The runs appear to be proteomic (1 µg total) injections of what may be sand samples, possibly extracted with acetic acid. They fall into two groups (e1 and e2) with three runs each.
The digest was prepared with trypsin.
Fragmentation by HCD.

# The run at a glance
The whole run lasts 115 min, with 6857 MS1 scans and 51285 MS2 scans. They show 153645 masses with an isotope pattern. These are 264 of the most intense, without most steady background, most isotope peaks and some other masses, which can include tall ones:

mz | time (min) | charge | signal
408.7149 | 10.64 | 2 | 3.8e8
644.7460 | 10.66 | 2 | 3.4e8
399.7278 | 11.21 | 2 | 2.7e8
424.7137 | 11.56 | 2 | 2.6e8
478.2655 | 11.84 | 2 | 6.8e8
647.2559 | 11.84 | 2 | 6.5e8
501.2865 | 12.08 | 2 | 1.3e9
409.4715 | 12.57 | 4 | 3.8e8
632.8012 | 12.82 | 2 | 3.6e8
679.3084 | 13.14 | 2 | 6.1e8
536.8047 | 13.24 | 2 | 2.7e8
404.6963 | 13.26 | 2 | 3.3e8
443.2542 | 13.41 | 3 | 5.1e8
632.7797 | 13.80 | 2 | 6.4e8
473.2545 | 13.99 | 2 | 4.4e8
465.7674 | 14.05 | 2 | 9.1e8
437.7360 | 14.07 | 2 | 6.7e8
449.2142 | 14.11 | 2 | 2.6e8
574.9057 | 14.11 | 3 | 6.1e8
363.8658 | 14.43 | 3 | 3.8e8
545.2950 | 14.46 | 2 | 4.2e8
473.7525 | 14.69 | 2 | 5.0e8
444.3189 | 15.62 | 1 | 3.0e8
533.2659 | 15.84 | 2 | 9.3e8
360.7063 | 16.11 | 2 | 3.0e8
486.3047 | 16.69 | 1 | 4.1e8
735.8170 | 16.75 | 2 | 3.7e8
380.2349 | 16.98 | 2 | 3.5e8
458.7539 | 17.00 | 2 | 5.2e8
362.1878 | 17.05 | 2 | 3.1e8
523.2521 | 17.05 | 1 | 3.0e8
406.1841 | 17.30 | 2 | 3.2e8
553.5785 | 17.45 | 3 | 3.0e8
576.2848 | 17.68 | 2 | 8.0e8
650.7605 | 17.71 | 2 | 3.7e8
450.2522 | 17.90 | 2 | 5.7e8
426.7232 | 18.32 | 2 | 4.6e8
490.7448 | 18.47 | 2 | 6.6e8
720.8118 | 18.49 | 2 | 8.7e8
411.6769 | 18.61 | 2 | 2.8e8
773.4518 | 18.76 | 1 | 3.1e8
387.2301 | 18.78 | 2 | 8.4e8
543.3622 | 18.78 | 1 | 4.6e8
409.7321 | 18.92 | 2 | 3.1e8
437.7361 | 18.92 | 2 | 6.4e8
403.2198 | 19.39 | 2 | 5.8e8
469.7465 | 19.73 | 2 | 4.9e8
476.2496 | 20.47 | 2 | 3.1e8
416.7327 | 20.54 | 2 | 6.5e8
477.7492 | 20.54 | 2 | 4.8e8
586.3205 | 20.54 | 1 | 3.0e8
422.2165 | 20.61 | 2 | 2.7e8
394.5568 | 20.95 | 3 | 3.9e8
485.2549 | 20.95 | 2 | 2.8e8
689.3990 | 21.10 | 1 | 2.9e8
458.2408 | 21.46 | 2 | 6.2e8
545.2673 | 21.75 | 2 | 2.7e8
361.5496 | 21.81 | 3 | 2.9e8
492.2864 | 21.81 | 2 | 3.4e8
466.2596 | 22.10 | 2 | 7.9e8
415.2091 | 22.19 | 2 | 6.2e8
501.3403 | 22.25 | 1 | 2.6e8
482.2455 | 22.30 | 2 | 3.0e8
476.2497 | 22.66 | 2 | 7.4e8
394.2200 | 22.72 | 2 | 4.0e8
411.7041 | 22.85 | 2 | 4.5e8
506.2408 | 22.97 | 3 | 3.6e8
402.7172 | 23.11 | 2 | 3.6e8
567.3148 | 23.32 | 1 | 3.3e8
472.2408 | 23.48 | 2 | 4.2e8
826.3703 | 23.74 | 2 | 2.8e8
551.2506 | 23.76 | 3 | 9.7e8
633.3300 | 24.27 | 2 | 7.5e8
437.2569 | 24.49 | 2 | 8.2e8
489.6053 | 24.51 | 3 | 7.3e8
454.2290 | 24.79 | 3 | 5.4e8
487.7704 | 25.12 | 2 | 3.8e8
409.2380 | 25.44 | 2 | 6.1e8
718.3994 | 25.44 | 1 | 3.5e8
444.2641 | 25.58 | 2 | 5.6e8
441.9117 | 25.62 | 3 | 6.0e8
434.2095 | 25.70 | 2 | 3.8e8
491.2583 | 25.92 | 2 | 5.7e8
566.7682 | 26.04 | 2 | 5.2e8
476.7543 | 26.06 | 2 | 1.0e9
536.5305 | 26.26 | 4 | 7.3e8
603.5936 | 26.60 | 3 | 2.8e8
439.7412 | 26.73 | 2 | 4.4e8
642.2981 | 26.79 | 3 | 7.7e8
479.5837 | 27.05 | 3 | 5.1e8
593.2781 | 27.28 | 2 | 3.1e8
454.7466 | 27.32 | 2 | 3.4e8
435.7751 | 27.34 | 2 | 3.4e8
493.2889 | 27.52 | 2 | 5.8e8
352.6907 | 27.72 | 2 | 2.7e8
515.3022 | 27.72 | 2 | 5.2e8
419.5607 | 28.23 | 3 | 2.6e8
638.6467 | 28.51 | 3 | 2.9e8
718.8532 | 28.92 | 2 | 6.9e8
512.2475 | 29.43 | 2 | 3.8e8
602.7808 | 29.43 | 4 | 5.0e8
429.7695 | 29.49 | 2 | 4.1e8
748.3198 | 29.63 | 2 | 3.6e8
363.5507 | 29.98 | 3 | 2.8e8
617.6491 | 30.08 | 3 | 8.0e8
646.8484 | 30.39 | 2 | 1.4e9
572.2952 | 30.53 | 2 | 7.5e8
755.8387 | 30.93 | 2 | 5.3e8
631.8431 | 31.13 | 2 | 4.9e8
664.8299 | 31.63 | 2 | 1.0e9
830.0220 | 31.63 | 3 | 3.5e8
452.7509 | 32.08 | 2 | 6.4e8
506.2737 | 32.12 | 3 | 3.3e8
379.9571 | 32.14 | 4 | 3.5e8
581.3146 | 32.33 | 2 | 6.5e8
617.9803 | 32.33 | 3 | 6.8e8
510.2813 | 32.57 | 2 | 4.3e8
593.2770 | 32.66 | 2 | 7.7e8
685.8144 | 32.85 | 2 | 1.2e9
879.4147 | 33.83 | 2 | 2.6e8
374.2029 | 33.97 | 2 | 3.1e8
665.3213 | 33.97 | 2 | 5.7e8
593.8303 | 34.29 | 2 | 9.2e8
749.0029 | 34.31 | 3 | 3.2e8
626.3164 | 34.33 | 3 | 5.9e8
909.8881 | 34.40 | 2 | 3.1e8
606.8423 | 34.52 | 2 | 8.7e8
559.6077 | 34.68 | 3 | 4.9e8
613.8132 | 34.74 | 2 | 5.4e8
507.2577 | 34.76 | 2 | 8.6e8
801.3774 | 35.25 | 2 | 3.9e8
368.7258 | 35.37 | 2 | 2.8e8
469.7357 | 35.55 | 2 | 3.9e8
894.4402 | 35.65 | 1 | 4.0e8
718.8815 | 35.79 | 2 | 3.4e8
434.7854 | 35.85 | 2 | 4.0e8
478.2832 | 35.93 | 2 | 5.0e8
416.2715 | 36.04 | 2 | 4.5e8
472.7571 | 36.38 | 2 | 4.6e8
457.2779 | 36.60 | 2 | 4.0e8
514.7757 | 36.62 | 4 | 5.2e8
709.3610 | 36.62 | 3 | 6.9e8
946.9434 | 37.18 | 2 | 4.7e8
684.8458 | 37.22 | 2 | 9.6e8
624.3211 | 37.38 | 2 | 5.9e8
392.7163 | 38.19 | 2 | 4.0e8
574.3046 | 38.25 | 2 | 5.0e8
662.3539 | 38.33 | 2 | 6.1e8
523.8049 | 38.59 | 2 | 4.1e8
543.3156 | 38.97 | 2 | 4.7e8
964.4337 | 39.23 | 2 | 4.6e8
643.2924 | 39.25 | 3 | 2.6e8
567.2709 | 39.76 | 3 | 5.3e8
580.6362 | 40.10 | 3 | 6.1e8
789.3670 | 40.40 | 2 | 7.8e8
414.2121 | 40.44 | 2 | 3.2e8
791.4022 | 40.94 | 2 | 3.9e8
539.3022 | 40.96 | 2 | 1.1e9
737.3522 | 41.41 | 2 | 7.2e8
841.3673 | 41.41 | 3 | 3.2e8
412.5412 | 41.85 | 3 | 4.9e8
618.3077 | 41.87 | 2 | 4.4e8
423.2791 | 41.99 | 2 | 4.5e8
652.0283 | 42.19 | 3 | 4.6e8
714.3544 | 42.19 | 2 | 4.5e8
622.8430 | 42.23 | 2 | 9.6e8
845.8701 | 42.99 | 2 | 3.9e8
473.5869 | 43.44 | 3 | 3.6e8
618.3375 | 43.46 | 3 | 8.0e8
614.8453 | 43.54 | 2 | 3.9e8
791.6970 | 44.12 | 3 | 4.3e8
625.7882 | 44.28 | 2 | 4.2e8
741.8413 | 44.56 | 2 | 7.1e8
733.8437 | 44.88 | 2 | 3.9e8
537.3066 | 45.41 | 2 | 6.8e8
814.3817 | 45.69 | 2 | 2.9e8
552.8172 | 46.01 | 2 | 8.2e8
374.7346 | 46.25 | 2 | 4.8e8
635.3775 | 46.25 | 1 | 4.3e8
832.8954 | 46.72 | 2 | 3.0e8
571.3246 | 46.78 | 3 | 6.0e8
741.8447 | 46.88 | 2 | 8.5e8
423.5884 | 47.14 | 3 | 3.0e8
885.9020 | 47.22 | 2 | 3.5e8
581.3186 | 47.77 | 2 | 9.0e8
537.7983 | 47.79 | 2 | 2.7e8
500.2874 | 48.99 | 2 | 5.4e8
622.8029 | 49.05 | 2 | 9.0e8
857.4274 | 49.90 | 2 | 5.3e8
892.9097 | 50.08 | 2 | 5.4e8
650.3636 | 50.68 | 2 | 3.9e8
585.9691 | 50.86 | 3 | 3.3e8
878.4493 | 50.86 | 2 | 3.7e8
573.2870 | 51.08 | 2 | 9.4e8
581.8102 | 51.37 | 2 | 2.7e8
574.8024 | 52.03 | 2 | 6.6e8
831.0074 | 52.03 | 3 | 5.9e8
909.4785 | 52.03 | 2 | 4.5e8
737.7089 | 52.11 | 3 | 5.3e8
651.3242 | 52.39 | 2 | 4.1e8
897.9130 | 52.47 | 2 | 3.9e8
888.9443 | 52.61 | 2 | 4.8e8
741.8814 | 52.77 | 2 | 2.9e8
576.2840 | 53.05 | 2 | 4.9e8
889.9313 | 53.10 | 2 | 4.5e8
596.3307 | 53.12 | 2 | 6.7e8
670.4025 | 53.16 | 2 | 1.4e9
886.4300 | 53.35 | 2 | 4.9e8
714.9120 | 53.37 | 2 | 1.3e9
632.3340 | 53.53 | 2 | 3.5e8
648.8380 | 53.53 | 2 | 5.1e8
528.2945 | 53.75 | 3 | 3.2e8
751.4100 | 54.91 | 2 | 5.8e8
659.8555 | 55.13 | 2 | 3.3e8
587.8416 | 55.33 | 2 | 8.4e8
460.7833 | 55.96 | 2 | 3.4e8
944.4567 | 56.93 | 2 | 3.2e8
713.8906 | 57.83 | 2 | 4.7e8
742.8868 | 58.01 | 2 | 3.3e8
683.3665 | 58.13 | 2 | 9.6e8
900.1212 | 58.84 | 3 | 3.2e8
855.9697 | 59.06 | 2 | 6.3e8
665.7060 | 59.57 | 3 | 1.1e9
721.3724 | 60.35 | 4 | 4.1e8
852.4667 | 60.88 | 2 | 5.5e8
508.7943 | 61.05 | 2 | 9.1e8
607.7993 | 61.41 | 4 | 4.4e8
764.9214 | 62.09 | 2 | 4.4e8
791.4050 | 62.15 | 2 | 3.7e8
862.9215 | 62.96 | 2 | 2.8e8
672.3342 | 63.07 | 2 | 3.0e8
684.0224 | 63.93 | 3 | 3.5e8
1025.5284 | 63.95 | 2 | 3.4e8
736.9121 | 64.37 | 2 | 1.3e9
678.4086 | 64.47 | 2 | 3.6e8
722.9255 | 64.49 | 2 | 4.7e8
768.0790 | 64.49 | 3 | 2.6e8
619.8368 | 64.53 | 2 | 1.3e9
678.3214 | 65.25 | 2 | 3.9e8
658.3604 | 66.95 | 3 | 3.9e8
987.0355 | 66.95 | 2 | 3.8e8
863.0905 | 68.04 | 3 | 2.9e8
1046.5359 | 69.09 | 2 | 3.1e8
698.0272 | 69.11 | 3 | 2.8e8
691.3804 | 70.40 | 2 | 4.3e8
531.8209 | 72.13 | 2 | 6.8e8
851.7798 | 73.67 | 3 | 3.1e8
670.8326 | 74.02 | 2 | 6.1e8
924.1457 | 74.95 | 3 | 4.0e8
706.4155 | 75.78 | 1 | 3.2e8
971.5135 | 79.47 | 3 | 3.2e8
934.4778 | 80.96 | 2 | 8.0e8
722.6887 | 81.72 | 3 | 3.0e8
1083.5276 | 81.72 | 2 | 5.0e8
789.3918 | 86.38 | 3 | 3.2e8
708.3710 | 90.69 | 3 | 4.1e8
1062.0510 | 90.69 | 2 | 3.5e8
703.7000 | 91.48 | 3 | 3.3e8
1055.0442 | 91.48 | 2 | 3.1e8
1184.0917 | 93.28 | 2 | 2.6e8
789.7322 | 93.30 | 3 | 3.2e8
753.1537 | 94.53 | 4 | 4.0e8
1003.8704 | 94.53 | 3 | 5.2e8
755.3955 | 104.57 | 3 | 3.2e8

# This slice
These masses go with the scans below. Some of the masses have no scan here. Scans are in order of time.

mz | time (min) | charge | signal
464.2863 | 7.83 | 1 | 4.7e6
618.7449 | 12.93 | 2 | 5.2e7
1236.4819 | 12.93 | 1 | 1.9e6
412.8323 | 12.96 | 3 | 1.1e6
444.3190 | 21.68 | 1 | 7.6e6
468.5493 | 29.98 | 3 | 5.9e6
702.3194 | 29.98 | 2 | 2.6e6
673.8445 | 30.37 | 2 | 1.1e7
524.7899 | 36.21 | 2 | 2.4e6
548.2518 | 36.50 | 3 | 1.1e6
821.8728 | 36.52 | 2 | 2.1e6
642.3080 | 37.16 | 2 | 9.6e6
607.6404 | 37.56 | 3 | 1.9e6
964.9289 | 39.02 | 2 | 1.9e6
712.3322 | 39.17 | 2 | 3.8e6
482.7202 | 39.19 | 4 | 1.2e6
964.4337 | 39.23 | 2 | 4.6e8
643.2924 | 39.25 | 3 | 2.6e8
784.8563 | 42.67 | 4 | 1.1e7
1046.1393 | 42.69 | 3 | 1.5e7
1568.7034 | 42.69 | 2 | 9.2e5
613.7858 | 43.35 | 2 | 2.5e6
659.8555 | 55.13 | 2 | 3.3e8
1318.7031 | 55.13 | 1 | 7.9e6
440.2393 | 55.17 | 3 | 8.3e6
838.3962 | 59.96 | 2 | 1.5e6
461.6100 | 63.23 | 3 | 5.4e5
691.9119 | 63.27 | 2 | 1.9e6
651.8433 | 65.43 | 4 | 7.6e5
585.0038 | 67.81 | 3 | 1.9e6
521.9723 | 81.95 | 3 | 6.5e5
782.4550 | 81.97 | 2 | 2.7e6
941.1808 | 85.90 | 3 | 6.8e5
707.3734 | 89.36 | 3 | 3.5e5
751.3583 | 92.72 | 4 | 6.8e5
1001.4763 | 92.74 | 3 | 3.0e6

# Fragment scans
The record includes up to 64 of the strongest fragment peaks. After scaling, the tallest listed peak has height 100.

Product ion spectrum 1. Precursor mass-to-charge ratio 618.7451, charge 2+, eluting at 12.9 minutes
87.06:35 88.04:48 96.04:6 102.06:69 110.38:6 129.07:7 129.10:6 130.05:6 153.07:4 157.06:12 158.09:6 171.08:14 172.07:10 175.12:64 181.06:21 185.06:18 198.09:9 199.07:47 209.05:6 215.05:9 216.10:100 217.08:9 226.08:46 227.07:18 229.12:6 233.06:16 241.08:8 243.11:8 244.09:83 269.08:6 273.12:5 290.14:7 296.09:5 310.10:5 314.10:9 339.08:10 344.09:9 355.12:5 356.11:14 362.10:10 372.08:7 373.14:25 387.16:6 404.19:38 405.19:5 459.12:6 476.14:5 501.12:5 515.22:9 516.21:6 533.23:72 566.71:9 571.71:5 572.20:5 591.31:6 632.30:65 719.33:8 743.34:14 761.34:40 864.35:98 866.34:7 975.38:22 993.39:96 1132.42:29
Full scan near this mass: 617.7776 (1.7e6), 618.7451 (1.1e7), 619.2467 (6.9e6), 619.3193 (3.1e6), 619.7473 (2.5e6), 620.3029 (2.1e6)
Possible identities:
  NEECEVENDR - 0.99
Explained peaks:
216.10: a2
864.35: y7
993.39: y8
244.09: b2
533.23: y4
102.06: imm(E)
632.30: y5
175.12: y1
88.04: imm(D)
226.08: b2-18
761.34: y6
404.19: y3
87.06: a1
373.14: b3
975.38: y8-18
227.07: b2-17
233.06: internal EC
356.11: b3-17
743.34: y6-18
362.10: internal EEC
515.22: y4-18
215.05: internal EC-18
344.09: internal EEC-18
290.14: y2
516.21: y4-17
387.16: y3-17
459.12: b4-17
229.12: internal EV
158.09: y1-17
355.12: b3-18
273.12: y2-17

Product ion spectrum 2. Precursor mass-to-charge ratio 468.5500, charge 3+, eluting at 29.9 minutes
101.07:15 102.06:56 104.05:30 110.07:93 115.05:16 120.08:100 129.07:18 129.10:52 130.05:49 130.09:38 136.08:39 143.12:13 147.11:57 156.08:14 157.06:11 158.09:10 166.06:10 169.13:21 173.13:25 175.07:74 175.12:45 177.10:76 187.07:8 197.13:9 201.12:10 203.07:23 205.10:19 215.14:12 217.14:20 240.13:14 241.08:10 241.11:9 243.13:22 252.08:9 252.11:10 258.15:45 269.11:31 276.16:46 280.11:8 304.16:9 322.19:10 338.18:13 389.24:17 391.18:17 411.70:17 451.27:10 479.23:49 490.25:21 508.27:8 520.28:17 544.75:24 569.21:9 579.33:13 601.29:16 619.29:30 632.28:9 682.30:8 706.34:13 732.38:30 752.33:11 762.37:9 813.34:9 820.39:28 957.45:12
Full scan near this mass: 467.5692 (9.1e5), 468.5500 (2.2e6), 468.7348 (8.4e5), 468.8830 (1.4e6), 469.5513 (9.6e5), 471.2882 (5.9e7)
Possible identities:
  DSLMHNGEMLEK - 0.99
Explained peaks:
110.07: imm(H)
175.07: a2
147.11: y1
102.06: imm(E)
129.10: y1-18
479.23: y8^2
276.16: y2
258.15: y2-18
130.09: y1-17
104.05: imm(M)
820.39: y7
544.75: y9^2
203.07: b2
389.24: y3
520.28: y4
601.29: y10^2
706.34: y6
957.45: y8

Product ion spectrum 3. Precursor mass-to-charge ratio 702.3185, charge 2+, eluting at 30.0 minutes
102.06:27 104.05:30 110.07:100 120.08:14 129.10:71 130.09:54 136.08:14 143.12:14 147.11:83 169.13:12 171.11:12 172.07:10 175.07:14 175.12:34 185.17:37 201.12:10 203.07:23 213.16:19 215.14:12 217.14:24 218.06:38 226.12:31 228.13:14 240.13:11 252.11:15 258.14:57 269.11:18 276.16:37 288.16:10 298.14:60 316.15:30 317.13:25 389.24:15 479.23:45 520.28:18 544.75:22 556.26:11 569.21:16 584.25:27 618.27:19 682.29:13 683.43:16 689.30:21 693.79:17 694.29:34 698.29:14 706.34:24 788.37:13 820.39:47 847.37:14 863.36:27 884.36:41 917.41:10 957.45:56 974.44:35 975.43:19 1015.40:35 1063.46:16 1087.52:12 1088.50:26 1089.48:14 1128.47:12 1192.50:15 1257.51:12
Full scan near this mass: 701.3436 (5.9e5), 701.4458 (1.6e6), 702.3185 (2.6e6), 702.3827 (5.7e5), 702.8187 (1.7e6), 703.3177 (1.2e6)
The same neutral mass as scan 2, at another charge and at about the same time. Shared peaks include that scan's y2, y3, y4, y6, y7, y8, y8^2 and y9^2.
Possible identities:
  DSLMHNGEMLEK - 0.99
Explained peaks:
110.07: imm(H)
147.11: y1
129.10: y1-18
298.14: b3-18
258.14: y2-18
957.45: y8
130.09: y1-17
820.39: y7
479.23: y8^2
884.36: b8
276.16: y2
1015.40: b9
104.05: imm(M)
316.15: b3
102.06: imm(E)
584.25: b5
1088.50: y9
706.34: y6
203.07: b2
544.75: y9^2
520.28: y4
269.11: internal MH
389.24: y3
252.11: internal HN
698.29: b6
175.07: a2
1257.51: b11
556.26: a5
201.12: internal SL
172.07: internal NG
288.16: a3

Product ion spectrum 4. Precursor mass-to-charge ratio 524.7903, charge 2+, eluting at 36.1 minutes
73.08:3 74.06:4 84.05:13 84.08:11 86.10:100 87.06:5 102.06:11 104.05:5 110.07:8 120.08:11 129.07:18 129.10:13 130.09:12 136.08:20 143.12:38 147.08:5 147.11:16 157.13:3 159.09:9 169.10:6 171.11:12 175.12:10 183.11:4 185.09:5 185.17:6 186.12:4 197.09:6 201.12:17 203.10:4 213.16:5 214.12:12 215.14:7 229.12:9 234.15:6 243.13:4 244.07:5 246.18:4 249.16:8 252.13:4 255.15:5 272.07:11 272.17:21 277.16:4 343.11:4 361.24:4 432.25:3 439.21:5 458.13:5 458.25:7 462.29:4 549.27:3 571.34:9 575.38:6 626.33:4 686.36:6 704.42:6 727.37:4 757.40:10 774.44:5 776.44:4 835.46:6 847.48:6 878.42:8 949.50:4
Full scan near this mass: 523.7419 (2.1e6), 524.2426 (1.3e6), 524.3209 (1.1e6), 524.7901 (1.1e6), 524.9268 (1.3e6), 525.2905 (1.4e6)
Possible identities:
  VNMELTTLK - 0.99
Explained peaks:
86.10: imm(L/I)
147.11: y1
84.05: imm(E-18)
129.10: y1-18
130.09: y1-17
214.12: b2
102.06: imm(E)
84.08: imm(K-17)
835.46: y7
197.09: b2-17
575.38: y5
704.42: y6
104.05: imm(M)
87.06: imm(N)
462.29: y4
74.06: imm(T)
361.24: y3
949.50: y8
186.12: a2

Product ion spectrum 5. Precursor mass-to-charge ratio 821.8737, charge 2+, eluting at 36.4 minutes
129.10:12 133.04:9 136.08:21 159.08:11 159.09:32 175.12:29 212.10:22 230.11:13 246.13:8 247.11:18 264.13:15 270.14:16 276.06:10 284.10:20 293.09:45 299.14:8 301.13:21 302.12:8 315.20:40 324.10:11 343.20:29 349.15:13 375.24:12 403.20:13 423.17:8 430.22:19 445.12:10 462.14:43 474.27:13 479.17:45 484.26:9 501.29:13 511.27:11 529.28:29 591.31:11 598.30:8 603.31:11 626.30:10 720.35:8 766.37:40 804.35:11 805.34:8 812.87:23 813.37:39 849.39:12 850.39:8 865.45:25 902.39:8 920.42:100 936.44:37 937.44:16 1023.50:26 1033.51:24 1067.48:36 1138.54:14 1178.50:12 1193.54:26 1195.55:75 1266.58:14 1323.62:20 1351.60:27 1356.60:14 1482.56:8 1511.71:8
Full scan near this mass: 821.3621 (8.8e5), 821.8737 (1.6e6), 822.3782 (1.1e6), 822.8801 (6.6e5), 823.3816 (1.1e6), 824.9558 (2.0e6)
Possible identities:
  MSTGAGDSAVYEAVER - 0.99
Explained peaks:
1195.55: y11
766.37: y6
813.37: prec-17^2
175.12: y1
1023.50: y9
865.45: y7
812.87: prec-18^2
212.10: internal TGA-18
136.08: imm(Y)
1323.62: y13
1138.54: y10
1266.58: y12
230.11: internal TGA
474.27: y4
603.31: y5
1511.71: y15
302.12: b3-18

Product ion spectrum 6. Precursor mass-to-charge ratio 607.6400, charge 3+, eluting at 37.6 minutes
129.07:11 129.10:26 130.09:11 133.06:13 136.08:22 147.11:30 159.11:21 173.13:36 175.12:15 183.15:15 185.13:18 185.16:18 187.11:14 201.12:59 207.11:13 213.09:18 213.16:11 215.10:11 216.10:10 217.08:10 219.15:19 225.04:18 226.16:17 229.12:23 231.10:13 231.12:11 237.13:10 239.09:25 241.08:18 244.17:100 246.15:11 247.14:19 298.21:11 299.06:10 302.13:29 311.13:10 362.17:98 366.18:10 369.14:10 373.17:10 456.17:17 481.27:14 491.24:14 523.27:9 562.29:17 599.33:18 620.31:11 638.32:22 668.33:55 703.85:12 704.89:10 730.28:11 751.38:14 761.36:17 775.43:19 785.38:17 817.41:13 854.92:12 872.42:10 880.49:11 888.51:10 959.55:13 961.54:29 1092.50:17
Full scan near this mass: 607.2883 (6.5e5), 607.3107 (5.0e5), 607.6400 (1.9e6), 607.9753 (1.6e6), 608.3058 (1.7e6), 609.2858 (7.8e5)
Possible identities:
  ISVDAPDGADHGEVTLPK - 0.90
Explained peaks:
244.17: y2
201.12: b2
668.33: y13^2
173.13: a2
147.11: y1
302.13: internal SVD
129.10: y1-18
562.29: y11^2
761.36: y15^2
226.16: y2-18
456.17: internal PDGAD
703.85: y14^2
880.49: y8
130.09: y1-17
373.17: internal SVDA

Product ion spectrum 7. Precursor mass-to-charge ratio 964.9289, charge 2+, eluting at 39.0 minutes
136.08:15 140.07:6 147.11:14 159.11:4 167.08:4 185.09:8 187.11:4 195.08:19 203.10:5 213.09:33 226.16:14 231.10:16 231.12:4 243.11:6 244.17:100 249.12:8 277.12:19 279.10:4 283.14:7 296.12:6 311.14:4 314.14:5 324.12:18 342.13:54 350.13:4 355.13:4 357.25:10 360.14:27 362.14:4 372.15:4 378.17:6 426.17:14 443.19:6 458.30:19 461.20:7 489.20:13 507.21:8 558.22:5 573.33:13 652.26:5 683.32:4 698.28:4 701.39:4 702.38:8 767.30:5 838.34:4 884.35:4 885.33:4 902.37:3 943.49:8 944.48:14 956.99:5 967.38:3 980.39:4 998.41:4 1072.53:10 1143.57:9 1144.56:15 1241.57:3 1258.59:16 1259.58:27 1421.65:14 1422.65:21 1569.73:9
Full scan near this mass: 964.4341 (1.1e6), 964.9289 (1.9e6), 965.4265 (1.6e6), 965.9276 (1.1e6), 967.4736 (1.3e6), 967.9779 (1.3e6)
Possible identities:
  ETEFYDAENQEN[Deamidated]TIPK - 0.98
Explained peaks:
244.17: y2
342.13: b3-18
213.09: b2-18
1259.58: y11
360.14: b3
1422.65: y12
458.30: y4
277.12: internal EF
231.10: b2
1144.56: y10
136.08: imm(Y)
426.17: internal FYD
147.11: y1
226.16: y2-18
944.48: y8
573.33: y5
489.20: b4-18
357.25: y3
1569.73: y13
249.12: internal EF-28
702.38: y6
507.21: b4
283.14: internal FY-28
378.17: internal TEF
243.11: internal NQ
443.19: internal AENQ
203.10: a2
652.26: b5-18
767.30: b6-18
372.15: internal ENQ
350.13: internal YDA
279.10: internal YD
838.34: b7-18
311.14: internal FY
1241.57: y11-18
967.38: b8-18

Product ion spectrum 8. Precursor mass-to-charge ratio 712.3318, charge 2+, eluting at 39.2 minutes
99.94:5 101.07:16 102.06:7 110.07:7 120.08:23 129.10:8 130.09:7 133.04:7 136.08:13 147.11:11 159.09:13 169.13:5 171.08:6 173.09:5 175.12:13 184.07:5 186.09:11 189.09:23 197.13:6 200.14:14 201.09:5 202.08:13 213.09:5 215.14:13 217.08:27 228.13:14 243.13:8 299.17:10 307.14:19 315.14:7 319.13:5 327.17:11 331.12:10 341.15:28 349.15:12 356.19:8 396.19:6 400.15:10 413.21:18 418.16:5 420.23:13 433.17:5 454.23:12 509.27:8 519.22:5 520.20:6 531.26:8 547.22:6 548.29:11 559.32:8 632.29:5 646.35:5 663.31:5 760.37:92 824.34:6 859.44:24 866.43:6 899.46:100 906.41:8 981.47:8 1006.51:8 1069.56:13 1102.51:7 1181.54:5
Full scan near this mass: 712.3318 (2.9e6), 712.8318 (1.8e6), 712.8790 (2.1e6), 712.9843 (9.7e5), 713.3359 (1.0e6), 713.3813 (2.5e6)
Possible identities:
  SENSFVPDQLC[Carbamidomethyl]K - 0.99
Explained peaks:
760.37: y6
341.15: internal PDQ
217.08: b2
859.44: y7
120.08: imm(F)
189.09: a2
307.14: y2
101.07: imm(Q)
420.23: y3
349.15: internal NSF
454.23: internal PDQL
147.11: y1
548.29: y4
331.12: b3
400.15: b4-18
1006.51: y8
531.26: y4-17
129.10: y1-18
133.04: imm(C(cam))
102.06: imm(E)
130.09: y1-17
547.22: b5-18
418.16: b4
663.31: y5
Another precursor seems to contribute: NLQGIPGGEAALER (2+), giving y1 175.12, b2 228.13, b3 356.19, b4 413.21, y5 559.32, y9 899.46, y11 1069.56

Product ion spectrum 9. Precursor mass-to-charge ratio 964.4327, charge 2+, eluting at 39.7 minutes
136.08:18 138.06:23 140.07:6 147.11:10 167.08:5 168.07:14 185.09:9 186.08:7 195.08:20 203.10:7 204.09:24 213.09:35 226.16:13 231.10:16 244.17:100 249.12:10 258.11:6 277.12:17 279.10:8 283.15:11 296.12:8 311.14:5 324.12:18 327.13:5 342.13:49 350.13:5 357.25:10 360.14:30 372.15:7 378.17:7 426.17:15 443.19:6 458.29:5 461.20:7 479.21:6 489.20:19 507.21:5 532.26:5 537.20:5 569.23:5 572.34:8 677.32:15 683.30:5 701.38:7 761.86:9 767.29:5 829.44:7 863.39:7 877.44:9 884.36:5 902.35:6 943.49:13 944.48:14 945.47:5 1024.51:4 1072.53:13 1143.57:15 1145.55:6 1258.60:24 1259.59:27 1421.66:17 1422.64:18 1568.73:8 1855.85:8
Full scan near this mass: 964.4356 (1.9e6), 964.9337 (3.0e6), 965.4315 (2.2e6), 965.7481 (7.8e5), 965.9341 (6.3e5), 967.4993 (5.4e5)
Relative to scan 7, the neutral mass is about 0.99 Da lighter. The peaks in common include that scan's b2, b3, b4, y1, y2, y3 and y4. Shifted by that mass: that scan's y5 to 572.34, y6 to 701.38, y8 to 943.49, y10 to 1143.57, y11 to 1258.60.
Possible identities:
  ETEFYDAENQENTIPK - 0.99
Explained peaks:
244.17: y2
342.13: b3-18
213.09: b2-18
360.14: b3
1259.59: y11 M+1
1258.60: y11
489.20: b4-18
136.08: imm(Y)
277.12: internal EF
1421.66: y12
231.10: b2
426.17: internal FYD
1143.57: y10
226.16: y2-18
1072.53: y9
943.49: y8
283.15: internal FY-28
147.11: y1
357.25: y3
249.12: internal EF-28
279.10: internal YD
1568.73: y13
572.34: y5
378.17: internal TEF
203.10: a2
701.38: y6
829.44: y7
372.15: internal ENQ
443.19: internal AENQ
479.21: a4
258.11: internal QE
767.29: b6-18
350.13: internal YDA
507.21: b4
311.14: internal FY
458.29: y4

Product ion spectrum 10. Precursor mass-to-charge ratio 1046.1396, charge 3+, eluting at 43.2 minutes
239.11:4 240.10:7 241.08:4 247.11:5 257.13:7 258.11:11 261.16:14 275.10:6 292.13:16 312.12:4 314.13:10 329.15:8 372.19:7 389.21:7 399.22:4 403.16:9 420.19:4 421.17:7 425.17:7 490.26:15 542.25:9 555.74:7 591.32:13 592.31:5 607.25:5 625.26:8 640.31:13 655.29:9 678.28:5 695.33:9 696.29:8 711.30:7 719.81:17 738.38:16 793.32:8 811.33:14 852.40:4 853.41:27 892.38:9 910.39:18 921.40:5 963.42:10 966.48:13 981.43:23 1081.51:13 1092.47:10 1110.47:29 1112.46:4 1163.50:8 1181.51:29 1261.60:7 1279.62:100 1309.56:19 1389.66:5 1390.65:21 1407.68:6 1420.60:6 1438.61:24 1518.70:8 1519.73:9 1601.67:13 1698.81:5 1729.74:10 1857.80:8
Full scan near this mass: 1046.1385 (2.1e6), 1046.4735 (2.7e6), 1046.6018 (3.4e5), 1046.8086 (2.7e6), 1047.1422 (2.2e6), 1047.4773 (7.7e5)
Possible identities:
  EETGAHADVAEAQEYQQPTDIDFTTQGGK - 0.99
Explained peaks:
1279.62: y12
1110.47: b11
1181.51: b12
853.41: y8
1438.61: b14
981.43: b10
1390.65: y13-17
1309.56: b13
910.39: b9
719.81: b14^2
738.38: y7
292.13: internal YQ
490.26: y5
811.33: b8
261.16: y3
966.48: y9
1601.67: b15
640.31: y12^2
1081.51: y10
258.11: internal QE
1729.74: b16
314.13: internal PTD
1092.47: b11-18
963.42: b10-18
655.29: b13^2
892.38: b9-18
542.25: internal PTDID
403.16: internal QEY-18
695.33: y13-18^2
793.32: b8-18
696.29: b7
1163.50: b12-18
1857.80: b17
1518.70: y14-17
625.26: b6
329.15: internal EAQ
711.30: b14-17^2
240.10: internal QE-18
1261.60: y12-18
389.21: y4
421.17: internal QEY
257.13: internal QQ
555.74: b11^2
372.19: y4-17
1420.60: b14-18
1407.68: y13
1698.81: y15
607.25: b6-18
1389.66: y13-18
678.28: b7-18
241.08: b2-18
420.19: internal YQQ

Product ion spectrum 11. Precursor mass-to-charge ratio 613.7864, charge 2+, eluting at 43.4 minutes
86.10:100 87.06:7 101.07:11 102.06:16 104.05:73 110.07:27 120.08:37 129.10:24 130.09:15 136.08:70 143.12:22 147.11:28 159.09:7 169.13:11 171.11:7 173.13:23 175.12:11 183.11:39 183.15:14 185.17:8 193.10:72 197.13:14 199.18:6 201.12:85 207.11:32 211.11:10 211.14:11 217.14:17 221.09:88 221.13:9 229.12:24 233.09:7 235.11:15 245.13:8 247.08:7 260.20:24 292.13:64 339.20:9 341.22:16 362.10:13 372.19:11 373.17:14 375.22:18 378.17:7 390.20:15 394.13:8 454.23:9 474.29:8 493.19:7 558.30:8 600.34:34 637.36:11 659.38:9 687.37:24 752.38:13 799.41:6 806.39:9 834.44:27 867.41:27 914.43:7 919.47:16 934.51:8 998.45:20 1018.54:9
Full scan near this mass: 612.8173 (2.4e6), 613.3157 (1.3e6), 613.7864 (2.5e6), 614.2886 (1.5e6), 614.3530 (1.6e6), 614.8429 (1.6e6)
Possible identities:
  EVMDDYVDLK - 0.99
Explained peaks:
86.10: imm(L/I)
201.12: a2
104.05: imm(M)
136.08: imm(Y)
147.11: y1
867.41: y7
129.10: y1-18
260.20: y2
229.12: b2
998.45: y8
375.22: y3
102.06: a1
130.09: y1-17
752.38: y6
362.10: internal MDD
637.36: y5
211.11: b2-18
394.13: internal DDY
474.29: y4
493.19: internal DDYV
378.17: internal DYV

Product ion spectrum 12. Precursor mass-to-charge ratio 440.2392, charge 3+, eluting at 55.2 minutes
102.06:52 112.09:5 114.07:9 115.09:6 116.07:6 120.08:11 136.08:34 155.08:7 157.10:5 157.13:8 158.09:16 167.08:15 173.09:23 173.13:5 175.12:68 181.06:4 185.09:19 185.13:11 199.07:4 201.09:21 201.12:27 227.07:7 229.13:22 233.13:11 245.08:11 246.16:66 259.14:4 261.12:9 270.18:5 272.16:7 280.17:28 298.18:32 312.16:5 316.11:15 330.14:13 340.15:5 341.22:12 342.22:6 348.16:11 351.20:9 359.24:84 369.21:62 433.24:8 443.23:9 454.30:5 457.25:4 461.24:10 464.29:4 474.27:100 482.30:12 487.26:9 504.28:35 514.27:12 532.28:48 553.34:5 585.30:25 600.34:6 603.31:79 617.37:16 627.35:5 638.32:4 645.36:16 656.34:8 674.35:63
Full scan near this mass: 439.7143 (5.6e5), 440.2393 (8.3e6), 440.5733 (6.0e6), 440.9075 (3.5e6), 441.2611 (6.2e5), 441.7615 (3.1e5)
Possible identities:
  YPSLAIAEDIAR - 0.99
Explained peaks:
474.27: y4
359.24: y3
603.31: y5
175.12: y1
246.16: y2
674.35: y6
369.21: internal PSLA
102.06: imm(E)
532.28: b5
504.28: a5
136.08: imm(Y)
298.18: internal PSL
280.17: internal PSL-18
201.12: internal SL
585.30: y5-18
173.09: internal AE-28
229.13: y2-17
201.09: internal AE
185.09: internal PS
158.09: y1-17
645.36: b6
617.37: a6
316.11: internal AED
167.08: internal PS-18
330.14: b3-18
514.27: b5-18
482.30: internal PSLAI
185.13: internal LA
245.08: internal ED
348.16: b3
233.13: a2
461.24: b4
261.12: b2
443.23: b4-18
433.24: a4
157.13: internal LA-28
656.34: y6-18
227.07: internal ED-18
272.16: internal SLA
342.22: y3-17
157.10: internal PS-28
173.13: internal SL-28
627.35: b6-18
112.09: imm(R-17)
553.34: internal PSLAIA
457.25: y4-17

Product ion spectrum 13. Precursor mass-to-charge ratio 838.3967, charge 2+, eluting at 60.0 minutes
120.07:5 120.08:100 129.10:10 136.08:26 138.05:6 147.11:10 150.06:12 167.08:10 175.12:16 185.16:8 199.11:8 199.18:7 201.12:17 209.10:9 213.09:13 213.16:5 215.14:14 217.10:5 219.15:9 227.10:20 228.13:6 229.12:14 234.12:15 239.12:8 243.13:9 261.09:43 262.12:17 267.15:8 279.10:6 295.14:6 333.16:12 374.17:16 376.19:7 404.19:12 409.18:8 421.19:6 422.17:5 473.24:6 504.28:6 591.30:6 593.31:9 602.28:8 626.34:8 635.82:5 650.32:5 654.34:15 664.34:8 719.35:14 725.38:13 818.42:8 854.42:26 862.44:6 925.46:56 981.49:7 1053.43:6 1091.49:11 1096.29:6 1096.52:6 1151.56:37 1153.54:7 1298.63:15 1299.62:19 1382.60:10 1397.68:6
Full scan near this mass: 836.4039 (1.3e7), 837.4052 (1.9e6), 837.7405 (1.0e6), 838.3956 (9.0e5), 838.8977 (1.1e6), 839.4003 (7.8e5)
Possible identities:
  NFAAIHAEAPEFVEM - 0.99
Explained peaks:
120.08: imm(F)
925.46: b9
261.09: y2-18
1151.56: b11
854.42: b8
227.10: internal PE
1299.62: b12 M+1
201.12: internal VE-28
262.12: b2
374.17: internal PEF
654.34: b6
234.12: a2
1298.63: b12
229.12: internal VE
725.38: b7
150.06: y1
404.19: b4
333.16: b3
209.10: internal HA
199.11: internal PE-28
602.28: internal PEFVE
409.18: internal HAEA
626.34: a6
376.19: internal EFV
1397.68: b13
473.24: internal PEFV
279.10: y2

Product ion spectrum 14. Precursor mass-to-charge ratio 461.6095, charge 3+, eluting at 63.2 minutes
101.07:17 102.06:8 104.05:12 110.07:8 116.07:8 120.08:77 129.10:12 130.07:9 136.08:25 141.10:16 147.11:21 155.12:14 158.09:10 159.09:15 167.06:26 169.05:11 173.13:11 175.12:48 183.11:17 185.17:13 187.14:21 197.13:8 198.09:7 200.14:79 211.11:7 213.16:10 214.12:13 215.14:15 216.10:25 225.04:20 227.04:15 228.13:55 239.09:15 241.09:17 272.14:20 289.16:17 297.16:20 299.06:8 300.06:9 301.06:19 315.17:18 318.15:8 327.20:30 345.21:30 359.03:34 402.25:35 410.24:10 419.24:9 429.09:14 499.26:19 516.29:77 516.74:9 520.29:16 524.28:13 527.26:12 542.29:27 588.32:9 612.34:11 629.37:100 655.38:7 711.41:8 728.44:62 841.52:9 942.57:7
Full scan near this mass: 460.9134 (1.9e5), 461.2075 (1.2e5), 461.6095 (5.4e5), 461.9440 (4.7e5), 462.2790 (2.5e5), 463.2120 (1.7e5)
Possible identities:
  NIVNTLVLNLNR - 0.99
Explained peaks:
629.37: y5
200.14: a2
516.29: y4
728.44: y6
228.13: b2
175.12: y1
402.25: y3
327.20: b3
542.29: b5
216.10: internal NT
187.14: internal TL-28
297.16: internal VNT-18
272.14: y2-17
499.26: y4-17
315.17: internal VNT
289.16: y2
215.14: internal TL
214.12: internal VN
185.17: internal IV-28
524.28: b5-18
612.34: y5-17
213.16: internal IV
158.09: y1-17
841.52: y7
197.13: internal TL-18
711.41: y6-17
211.11: b2-17
655.38: b6
198.09: internal NT-18
942.57: y8

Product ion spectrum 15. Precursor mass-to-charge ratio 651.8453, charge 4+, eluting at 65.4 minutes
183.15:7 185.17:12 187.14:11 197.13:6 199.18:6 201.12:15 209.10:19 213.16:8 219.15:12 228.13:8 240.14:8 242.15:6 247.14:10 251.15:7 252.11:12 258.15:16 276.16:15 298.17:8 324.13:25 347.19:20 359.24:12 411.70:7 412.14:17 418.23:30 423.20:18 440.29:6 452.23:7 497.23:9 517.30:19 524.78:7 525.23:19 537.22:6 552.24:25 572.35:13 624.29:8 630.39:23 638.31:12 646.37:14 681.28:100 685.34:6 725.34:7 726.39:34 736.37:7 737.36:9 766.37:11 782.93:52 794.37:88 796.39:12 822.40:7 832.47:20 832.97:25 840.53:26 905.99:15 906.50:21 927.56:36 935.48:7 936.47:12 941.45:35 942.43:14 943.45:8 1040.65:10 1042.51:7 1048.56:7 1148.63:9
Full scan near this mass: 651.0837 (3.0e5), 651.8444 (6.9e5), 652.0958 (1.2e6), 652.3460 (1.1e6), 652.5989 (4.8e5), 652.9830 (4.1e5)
Possible identities:
  AHDVEEIFVLC[Carbamidomethyl]GGHISPILVAAEK - 0.99
Explained peaks:
681.28: b6
794.37: b7
782.93: y15^2
927.56: y9
941.45: b8
726.39: y14^2
418.23: y4
840.53: y8
832.97: y16^2 M+1
552.24: b5
324.13: b3
630.39: y6
906.50: y17^2 M+1
347.19: y3
832.47: y16^2
209.10: b2
517.30: y5
423.20: b4
412.14: internal C[Carbamidomethyl]GGH
258.15: y2-18
905.99: y17^2
276.16: y2
201.12: internal IS
646.37: y13^2
185.17: internal VL-28
219.15: internal FV-28
252.11: internal GGH
766.37: a7
247.14: internal FV
1040.65: y10
213.16: internal VL
298.17: internal ISP
251.15: internal HI
242.15: internal VAA

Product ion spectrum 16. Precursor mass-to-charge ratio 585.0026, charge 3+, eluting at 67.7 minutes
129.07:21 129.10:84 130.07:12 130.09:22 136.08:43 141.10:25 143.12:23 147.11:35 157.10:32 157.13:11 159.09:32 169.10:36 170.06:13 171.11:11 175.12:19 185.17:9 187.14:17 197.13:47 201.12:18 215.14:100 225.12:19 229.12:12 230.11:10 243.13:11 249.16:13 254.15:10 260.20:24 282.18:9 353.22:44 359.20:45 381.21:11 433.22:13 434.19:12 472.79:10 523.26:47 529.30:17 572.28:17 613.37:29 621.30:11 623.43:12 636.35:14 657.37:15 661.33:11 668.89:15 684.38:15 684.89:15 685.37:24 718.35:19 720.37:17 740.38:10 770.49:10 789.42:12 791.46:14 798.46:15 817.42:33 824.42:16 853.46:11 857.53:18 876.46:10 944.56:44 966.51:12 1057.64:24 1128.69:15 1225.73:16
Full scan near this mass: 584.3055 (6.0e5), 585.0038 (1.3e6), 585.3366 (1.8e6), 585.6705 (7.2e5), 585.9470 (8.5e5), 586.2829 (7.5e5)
Possible identities:
  EIGVEPALSSFHLIIK - 0.99
Explained peaks:
215.14: a2
129.10: y1-18
944.56: y8
147.11: y1
613.37: y11^2
1057.64: y9
260.20: y2
130.09: y1-17
225.12: b2-18
857.53: y7
187.14: y3^2
1225.73: y11
1128.69: y10
668.89: y12-18^2
623.43: y5
381.21: b4-18
243.13: b2
770.49: y6
472.79: y8^2
282.18: internal PAL

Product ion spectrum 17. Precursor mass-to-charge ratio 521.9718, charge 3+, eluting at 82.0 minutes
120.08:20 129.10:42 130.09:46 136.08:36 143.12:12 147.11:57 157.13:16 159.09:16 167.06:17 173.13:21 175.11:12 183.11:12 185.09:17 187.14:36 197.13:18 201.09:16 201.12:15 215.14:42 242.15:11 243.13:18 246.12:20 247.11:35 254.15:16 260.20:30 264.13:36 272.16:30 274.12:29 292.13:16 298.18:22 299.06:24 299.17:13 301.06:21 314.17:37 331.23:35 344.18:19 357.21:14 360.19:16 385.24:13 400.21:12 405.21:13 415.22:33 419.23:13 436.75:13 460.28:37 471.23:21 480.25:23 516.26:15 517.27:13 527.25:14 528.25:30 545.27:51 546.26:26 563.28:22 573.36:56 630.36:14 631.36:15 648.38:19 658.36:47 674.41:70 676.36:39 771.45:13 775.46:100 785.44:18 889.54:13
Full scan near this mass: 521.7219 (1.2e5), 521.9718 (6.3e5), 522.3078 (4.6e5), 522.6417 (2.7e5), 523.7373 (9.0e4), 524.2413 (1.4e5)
Possible identities:
  QYLTGLLTTLEAIK - 0.99
Explained peaks:
775.46: y7
674.41: y6
147.11: y1
573.36: y5
545.27: b5-18
658.36: b6-18
130.09: y1-17
129.10: y1-18
215.14: internal LT
676.36: b6
460.28: y4
314.17: internal LEA
187.14: internal LT-28
264.13: a2
136.08: imm(Y)
331.23: y3
415.22: internal TLEA
272.16: internal LTG
260.20: y2
274.12: b2-18
563.28: b5
344.18: internal TLE
648.38: a6
243.13: internal LE
197.13: internal LT-18
292.13: b2
201.09: internal EA
254.15: internal LTG-18
771.45: b7-18
385.24: internal LTGL
405.21: b3

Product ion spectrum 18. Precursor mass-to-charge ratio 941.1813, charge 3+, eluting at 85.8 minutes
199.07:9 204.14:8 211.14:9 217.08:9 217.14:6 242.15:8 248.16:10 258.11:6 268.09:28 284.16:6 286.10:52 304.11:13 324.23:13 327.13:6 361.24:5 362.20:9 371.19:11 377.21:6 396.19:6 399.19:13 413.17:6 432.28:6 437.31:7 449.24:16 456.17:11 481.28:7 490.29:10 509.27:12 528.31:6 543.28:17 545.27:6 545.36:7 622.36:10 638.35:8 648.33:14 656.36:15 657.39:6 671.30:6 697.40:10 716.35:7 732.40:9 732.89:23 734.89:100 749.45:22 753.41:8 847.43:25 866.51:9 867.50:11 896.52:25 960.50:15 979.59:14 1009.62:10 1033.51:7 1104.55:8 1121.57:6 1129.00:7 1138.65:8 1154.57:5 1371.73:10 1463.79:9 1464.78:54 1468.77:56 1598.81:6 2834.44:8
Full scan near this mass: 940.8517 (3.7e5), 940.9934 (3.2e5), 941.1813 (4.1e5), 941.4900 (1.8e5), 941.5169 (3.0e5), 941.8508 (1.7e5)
Possible identities:
  IQETALPLLLMEPPSNLIAQAQSGTGK via the M+1 peak - 0.99
Explained peaks:
734.89: y15^2
1468.77: y15
847.43: y9
543.28: b5
449.24: y5
960.50: y10
656.36: b6
979.59: b9
648.33: y7
324.23: internal LPL
509.27: internal PPSNL
371.19: b3
622.36: internal PPSNLI
1371.73: y14
697.40: internal PLLLME
866.51: b8
362.20: y4
753.41: b7
242.15: b2
638.35: b6-18
204.14: y2
437.31: internal LPLL
396.19: internal PPSN

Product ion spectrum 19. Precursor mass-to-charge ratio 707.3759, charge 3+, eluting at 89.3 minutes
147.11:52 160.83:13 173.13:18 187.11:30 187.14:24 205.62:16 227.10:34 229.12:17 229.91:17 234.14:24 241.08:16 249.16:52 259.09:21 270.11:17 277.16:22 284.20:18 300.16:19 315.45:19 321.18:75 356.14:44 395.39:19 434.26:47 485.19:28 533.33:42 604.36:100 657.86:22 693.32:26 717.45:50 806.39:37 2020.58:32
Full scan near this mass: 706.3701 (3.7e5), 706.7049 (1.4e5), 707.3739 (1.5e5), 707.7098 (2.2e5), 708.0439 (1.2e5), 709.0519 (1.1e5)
Possible identities:
  YLADTLEPEEELLAVISSK - 0.99
Explained peaks:
604.36: y6
321.18: y3
249.16: a2
147.11: y1
717.45: y7
434.26: y4
356.14: internal EPE
533.33: y5
806.39: b7
227.10: internal EP
485.19: internal EPEE
234.14: y2
657.86: y12^2
277.16: b2
259.09: internal EE
284.20: internal LAV
241.08: internal EE-18

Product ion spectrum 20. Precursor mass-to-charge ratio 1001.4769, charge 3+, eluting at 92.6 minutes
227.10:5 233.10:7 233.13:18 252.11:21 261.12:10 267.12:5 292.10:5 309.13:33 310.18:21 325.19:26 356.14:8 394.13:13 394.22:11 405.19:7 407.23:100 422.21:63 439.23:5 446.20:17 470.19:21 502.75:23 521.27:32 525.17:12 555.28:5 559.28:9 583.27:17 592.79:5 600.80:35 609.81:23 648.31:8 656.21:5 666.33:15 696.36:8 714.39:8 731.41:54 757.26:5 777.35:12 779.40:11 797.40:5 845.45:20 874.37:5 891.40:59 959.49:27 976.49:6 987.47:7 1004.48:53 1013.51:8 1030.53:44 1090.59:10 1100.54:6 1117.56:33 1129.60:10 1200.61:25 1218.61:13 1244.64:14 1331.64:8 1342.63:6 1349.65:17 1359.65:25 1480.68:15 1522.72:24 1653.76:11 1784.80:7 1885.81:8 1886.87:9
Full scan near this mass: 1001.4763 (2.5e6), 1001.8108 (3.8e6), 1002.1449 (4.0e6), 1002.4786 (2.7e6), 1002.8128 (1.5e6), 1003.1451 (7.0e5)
Possible identities:
  NHGIPEENIITMMYDDVANNPLNPYK - 0.99
Explained peaks:
407.23: y3
422.21: b4
891.40: b8
731.41: y6
1004.48: b9
1030.53: y9
600.80: b11-18^2
1117.56: b10
309.13: b3
521.27: y4
959.49: y8
325.19: internal NPL
1200.61: b11-18
1359.65: y12
1522.72: y13
609.81: b11^2
502.75: b9^2
470.19: internal PEEN
252.11: b2
310.18: y2
845.45: y7
233.13: internal PY-28
446.20: b8^2
583.27: internal PEENI
1349.65: b12
666.33: b12-18^2
1480.68: b13
1244.64: y11
1218.61: b11
394.13: internal YDD
525.17: internal MYDD
777.35: b7
394.22: a4
1653.76: y14
261.12: internal PY
1129.60: y10
559.28: b10^2
648.31: b6
714.39: y6-17
1331.64: b12-18
696.36: internal PEENII
356.14: internal PEE
1013.51: y9-17
1784.80: y15
233.10: internal TM
405.19: b4-17
1100.54: b10-17
1342.63: y12-17
976.49: a9
292.10: b3-17
227.10: internal PE
874.37: b8-17
439.23: internal NNPL

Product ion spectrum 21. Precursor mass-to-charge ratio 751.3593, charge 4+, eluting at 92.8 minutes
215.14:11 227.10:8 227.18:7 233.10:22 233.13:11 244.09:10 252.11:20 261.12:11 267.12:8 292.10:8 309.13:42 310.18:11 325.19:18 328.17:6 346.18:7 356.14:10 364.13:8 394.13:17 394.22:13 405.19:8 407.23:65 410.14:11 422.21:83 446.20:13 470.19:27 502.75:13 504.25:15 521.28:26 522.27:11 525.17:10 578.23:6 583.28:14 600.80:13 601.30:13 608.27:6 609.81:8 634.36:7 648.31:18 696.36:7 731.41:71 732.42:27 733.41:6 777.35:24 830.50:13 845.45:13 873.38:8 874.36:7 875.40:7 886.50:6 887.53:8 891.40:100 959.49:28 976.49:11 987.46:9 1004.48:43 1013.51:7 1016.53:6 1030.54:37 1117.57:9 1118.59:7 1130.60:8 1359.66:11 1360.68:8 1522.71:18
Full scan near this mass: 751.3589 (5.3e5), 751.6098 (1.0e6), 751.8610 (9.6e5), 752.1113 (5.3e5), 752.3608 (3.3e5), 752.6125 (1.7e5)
The same neutral mass as scan 20, in a different charge state and at about the same time. Shared peaks include scan 20's y3, y4, y6, y7, y8, y9, y12 and y13.
Possible identities:
  NHGIPEENIITMMYDDVANNPLNPYK - 0.99
Explained peaks:
891.40: b8
422.21: b4
731.41: y6
407.23: y3
1004.48: b9
309.13: b3
1030.54: y9
959.49: y8
470.19: internal PEEN
521.28: y4
777.35: b7
233.10: internal TM
252.11: b2
648.31: b6
325.19: internal NPL
1522.71: y13
394.13: internal YDD
504.25: y4-17
583.28: internal PEENI
446.20: b8^2
502.75: b9^2
601.30: b11-17^2
394.22: a4
845.45: y7
600.80: b11-18^2
310.18: y2
1359.66: y12
410.14: internal MYD
215.14: internal IT
261.12: internal PY
233.13: internal PY-28
976.49: a9
525.17: internal MYDD
244.09: internal EN
356.14: internal PEE
987.46: b9-17
1117.57: b10
609.81: b11^2
364.13: internal TMM
227.10: internal PE
405.19: b4-17
873.38: b8-18
292.10: b3-17
874.36: b8-17
1013.51: y9-17
346.18: internal ITM
696.36: internal PEENII
227.18: internal II
634.36: y5
328.17: internal ITM-18

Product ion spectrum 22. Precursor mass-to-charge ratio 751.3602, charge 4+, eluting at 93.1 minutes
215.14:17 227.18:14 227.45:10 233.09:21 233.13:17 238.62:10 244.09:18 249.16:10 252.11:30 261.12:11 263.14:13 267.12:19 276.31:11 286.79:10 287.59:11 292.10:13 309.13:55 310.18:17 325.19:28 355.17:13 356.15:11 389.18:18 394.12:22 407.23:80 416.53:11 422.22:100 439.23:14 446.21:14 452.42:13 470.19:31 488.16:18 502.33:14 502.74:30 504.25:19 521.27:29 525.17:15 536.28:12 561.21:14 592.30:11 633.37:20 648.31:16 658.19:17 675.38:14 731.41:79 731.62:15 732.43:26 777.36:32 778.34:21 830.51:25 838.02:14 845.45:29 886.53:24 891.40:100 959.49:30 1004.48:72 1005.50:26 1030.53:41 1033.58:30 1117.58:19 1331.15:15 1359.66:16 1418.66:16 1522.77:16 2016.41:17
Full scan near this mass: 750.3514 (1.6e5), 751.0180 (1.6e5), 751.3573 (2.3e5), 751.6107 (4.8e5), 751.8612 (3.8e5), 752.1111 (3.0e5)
The same neutral mass as scan 20, at another charge. Recurring here: scan 20's y2, y3, y4, y6, y7, y8, y9 and y12.
Possible identities:
  NHGIPEENIITMMYDDVANNPLNPYK - 0.99
Explained peaks:
891.40: b8
422.22: b4
407.23: y3
731.41: y6
1004.48: b9
309.13: b3
1030.53: y9
777.36: b7
470.19: internal PEEN
252.11: b2
502.74: b9^2
959.49: y8
845.45: y7
521.27: y4
325.19: internal NPL
394.12: internal YDD
233.09: internal TM
1117.58: b10
504.25: y4-17
389.18: b7^2
244.09: internal EN
215.14: internal IT
233.13: internal PY-28
310.18: y2
648.31: b6
1359.66: y12
525.17: internal MYDD
439.23: internal NNPL
446.21: b8^2
227.18: internal II
292.10: b3-17
356.15: internal PEE
261.12: internal PY

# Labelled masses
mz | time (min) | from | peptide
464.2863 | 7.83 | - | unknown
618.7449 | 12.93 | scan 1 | NEECEVENDR
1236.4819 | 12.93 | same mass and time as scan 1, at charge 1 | NEECEVENDR
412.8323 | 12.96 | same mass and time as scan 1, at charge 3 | NEECEVENDR
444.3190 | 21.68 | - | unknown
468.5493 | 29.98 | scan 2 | DSLMHNGEMLEK
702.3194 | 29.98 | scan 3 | DSLMHNGEMLEK
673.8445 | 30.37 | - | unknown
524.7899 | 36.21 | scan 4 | VNMELTTLK
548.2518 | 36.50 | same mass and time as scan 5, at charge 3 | MSTGAGDSAVYEAVER
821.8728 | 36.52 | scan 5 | MSTGAGDSAVYEAVER
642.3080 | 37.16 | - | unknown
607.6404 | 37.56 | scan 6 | ISVDAPDGADHGEVTLPK
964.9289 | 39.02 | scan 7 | ETEFYDAENQEN[Deamidated]TIPK
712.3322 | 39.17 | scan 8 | SENSFVPDQLC[Carbamidomethyl]K
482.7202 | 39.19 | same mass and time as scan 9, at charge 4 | ETEFYDAENQENTIPK
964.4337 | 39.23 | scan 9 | ETEFYDAENQENTIPK
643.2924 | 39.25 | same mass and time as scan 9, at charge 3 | ETEFYDAENQENTIPK
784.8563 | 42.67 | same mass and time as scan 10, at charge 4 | EETGAHADVAEAQEYQQPTDIDFTTQGGK
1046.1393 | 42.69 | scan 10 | EETGAHADVAEAQEYQQPTDIDFTTQGGK
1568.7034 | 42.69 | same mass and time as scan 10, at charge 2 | EETGAHADVAEAQEYQQPTDIDFTTQGGK
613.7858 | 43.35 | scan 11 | EVMDDYVDLK
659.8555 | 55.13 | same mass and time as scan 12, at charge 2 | YPSLAIAEDIAR
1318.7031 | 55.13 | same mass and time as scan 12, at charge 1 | YPSLAIAEDIAR
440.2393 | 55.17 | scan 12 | YPSLAIAEDIAR
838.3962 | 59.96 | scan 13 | NFAAIHAEAPEFVEM
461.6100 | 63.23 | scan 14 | NIVNTLVLNLNR
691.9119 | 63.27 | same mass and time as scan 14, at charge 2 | NIVNTLVLNLNR
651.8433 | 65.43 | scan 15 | AHDVEEIFVLC[Carbamidomethyl]GGHISPILVAAEK
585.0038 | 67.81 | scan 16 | EIGVEPALSSFHLIIK
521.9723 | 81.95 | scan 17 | QYLTGLLTTLEAIK
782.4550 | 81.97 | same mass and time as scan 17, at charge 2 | QYLTGLLTTLEAIK
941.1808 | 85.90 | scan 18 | IQETALPLLLMEPPSNLIAQAQSGTGK via the M+1 peak
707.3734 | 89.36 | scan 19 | YLADTLEPEEELLAVISSK
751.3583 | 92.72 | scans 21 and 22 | NHGIPEENIITMMYDDVANNPLNPYK
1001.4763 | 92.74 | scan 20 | NHGIPEENIITMMYDDVANNPLNPYK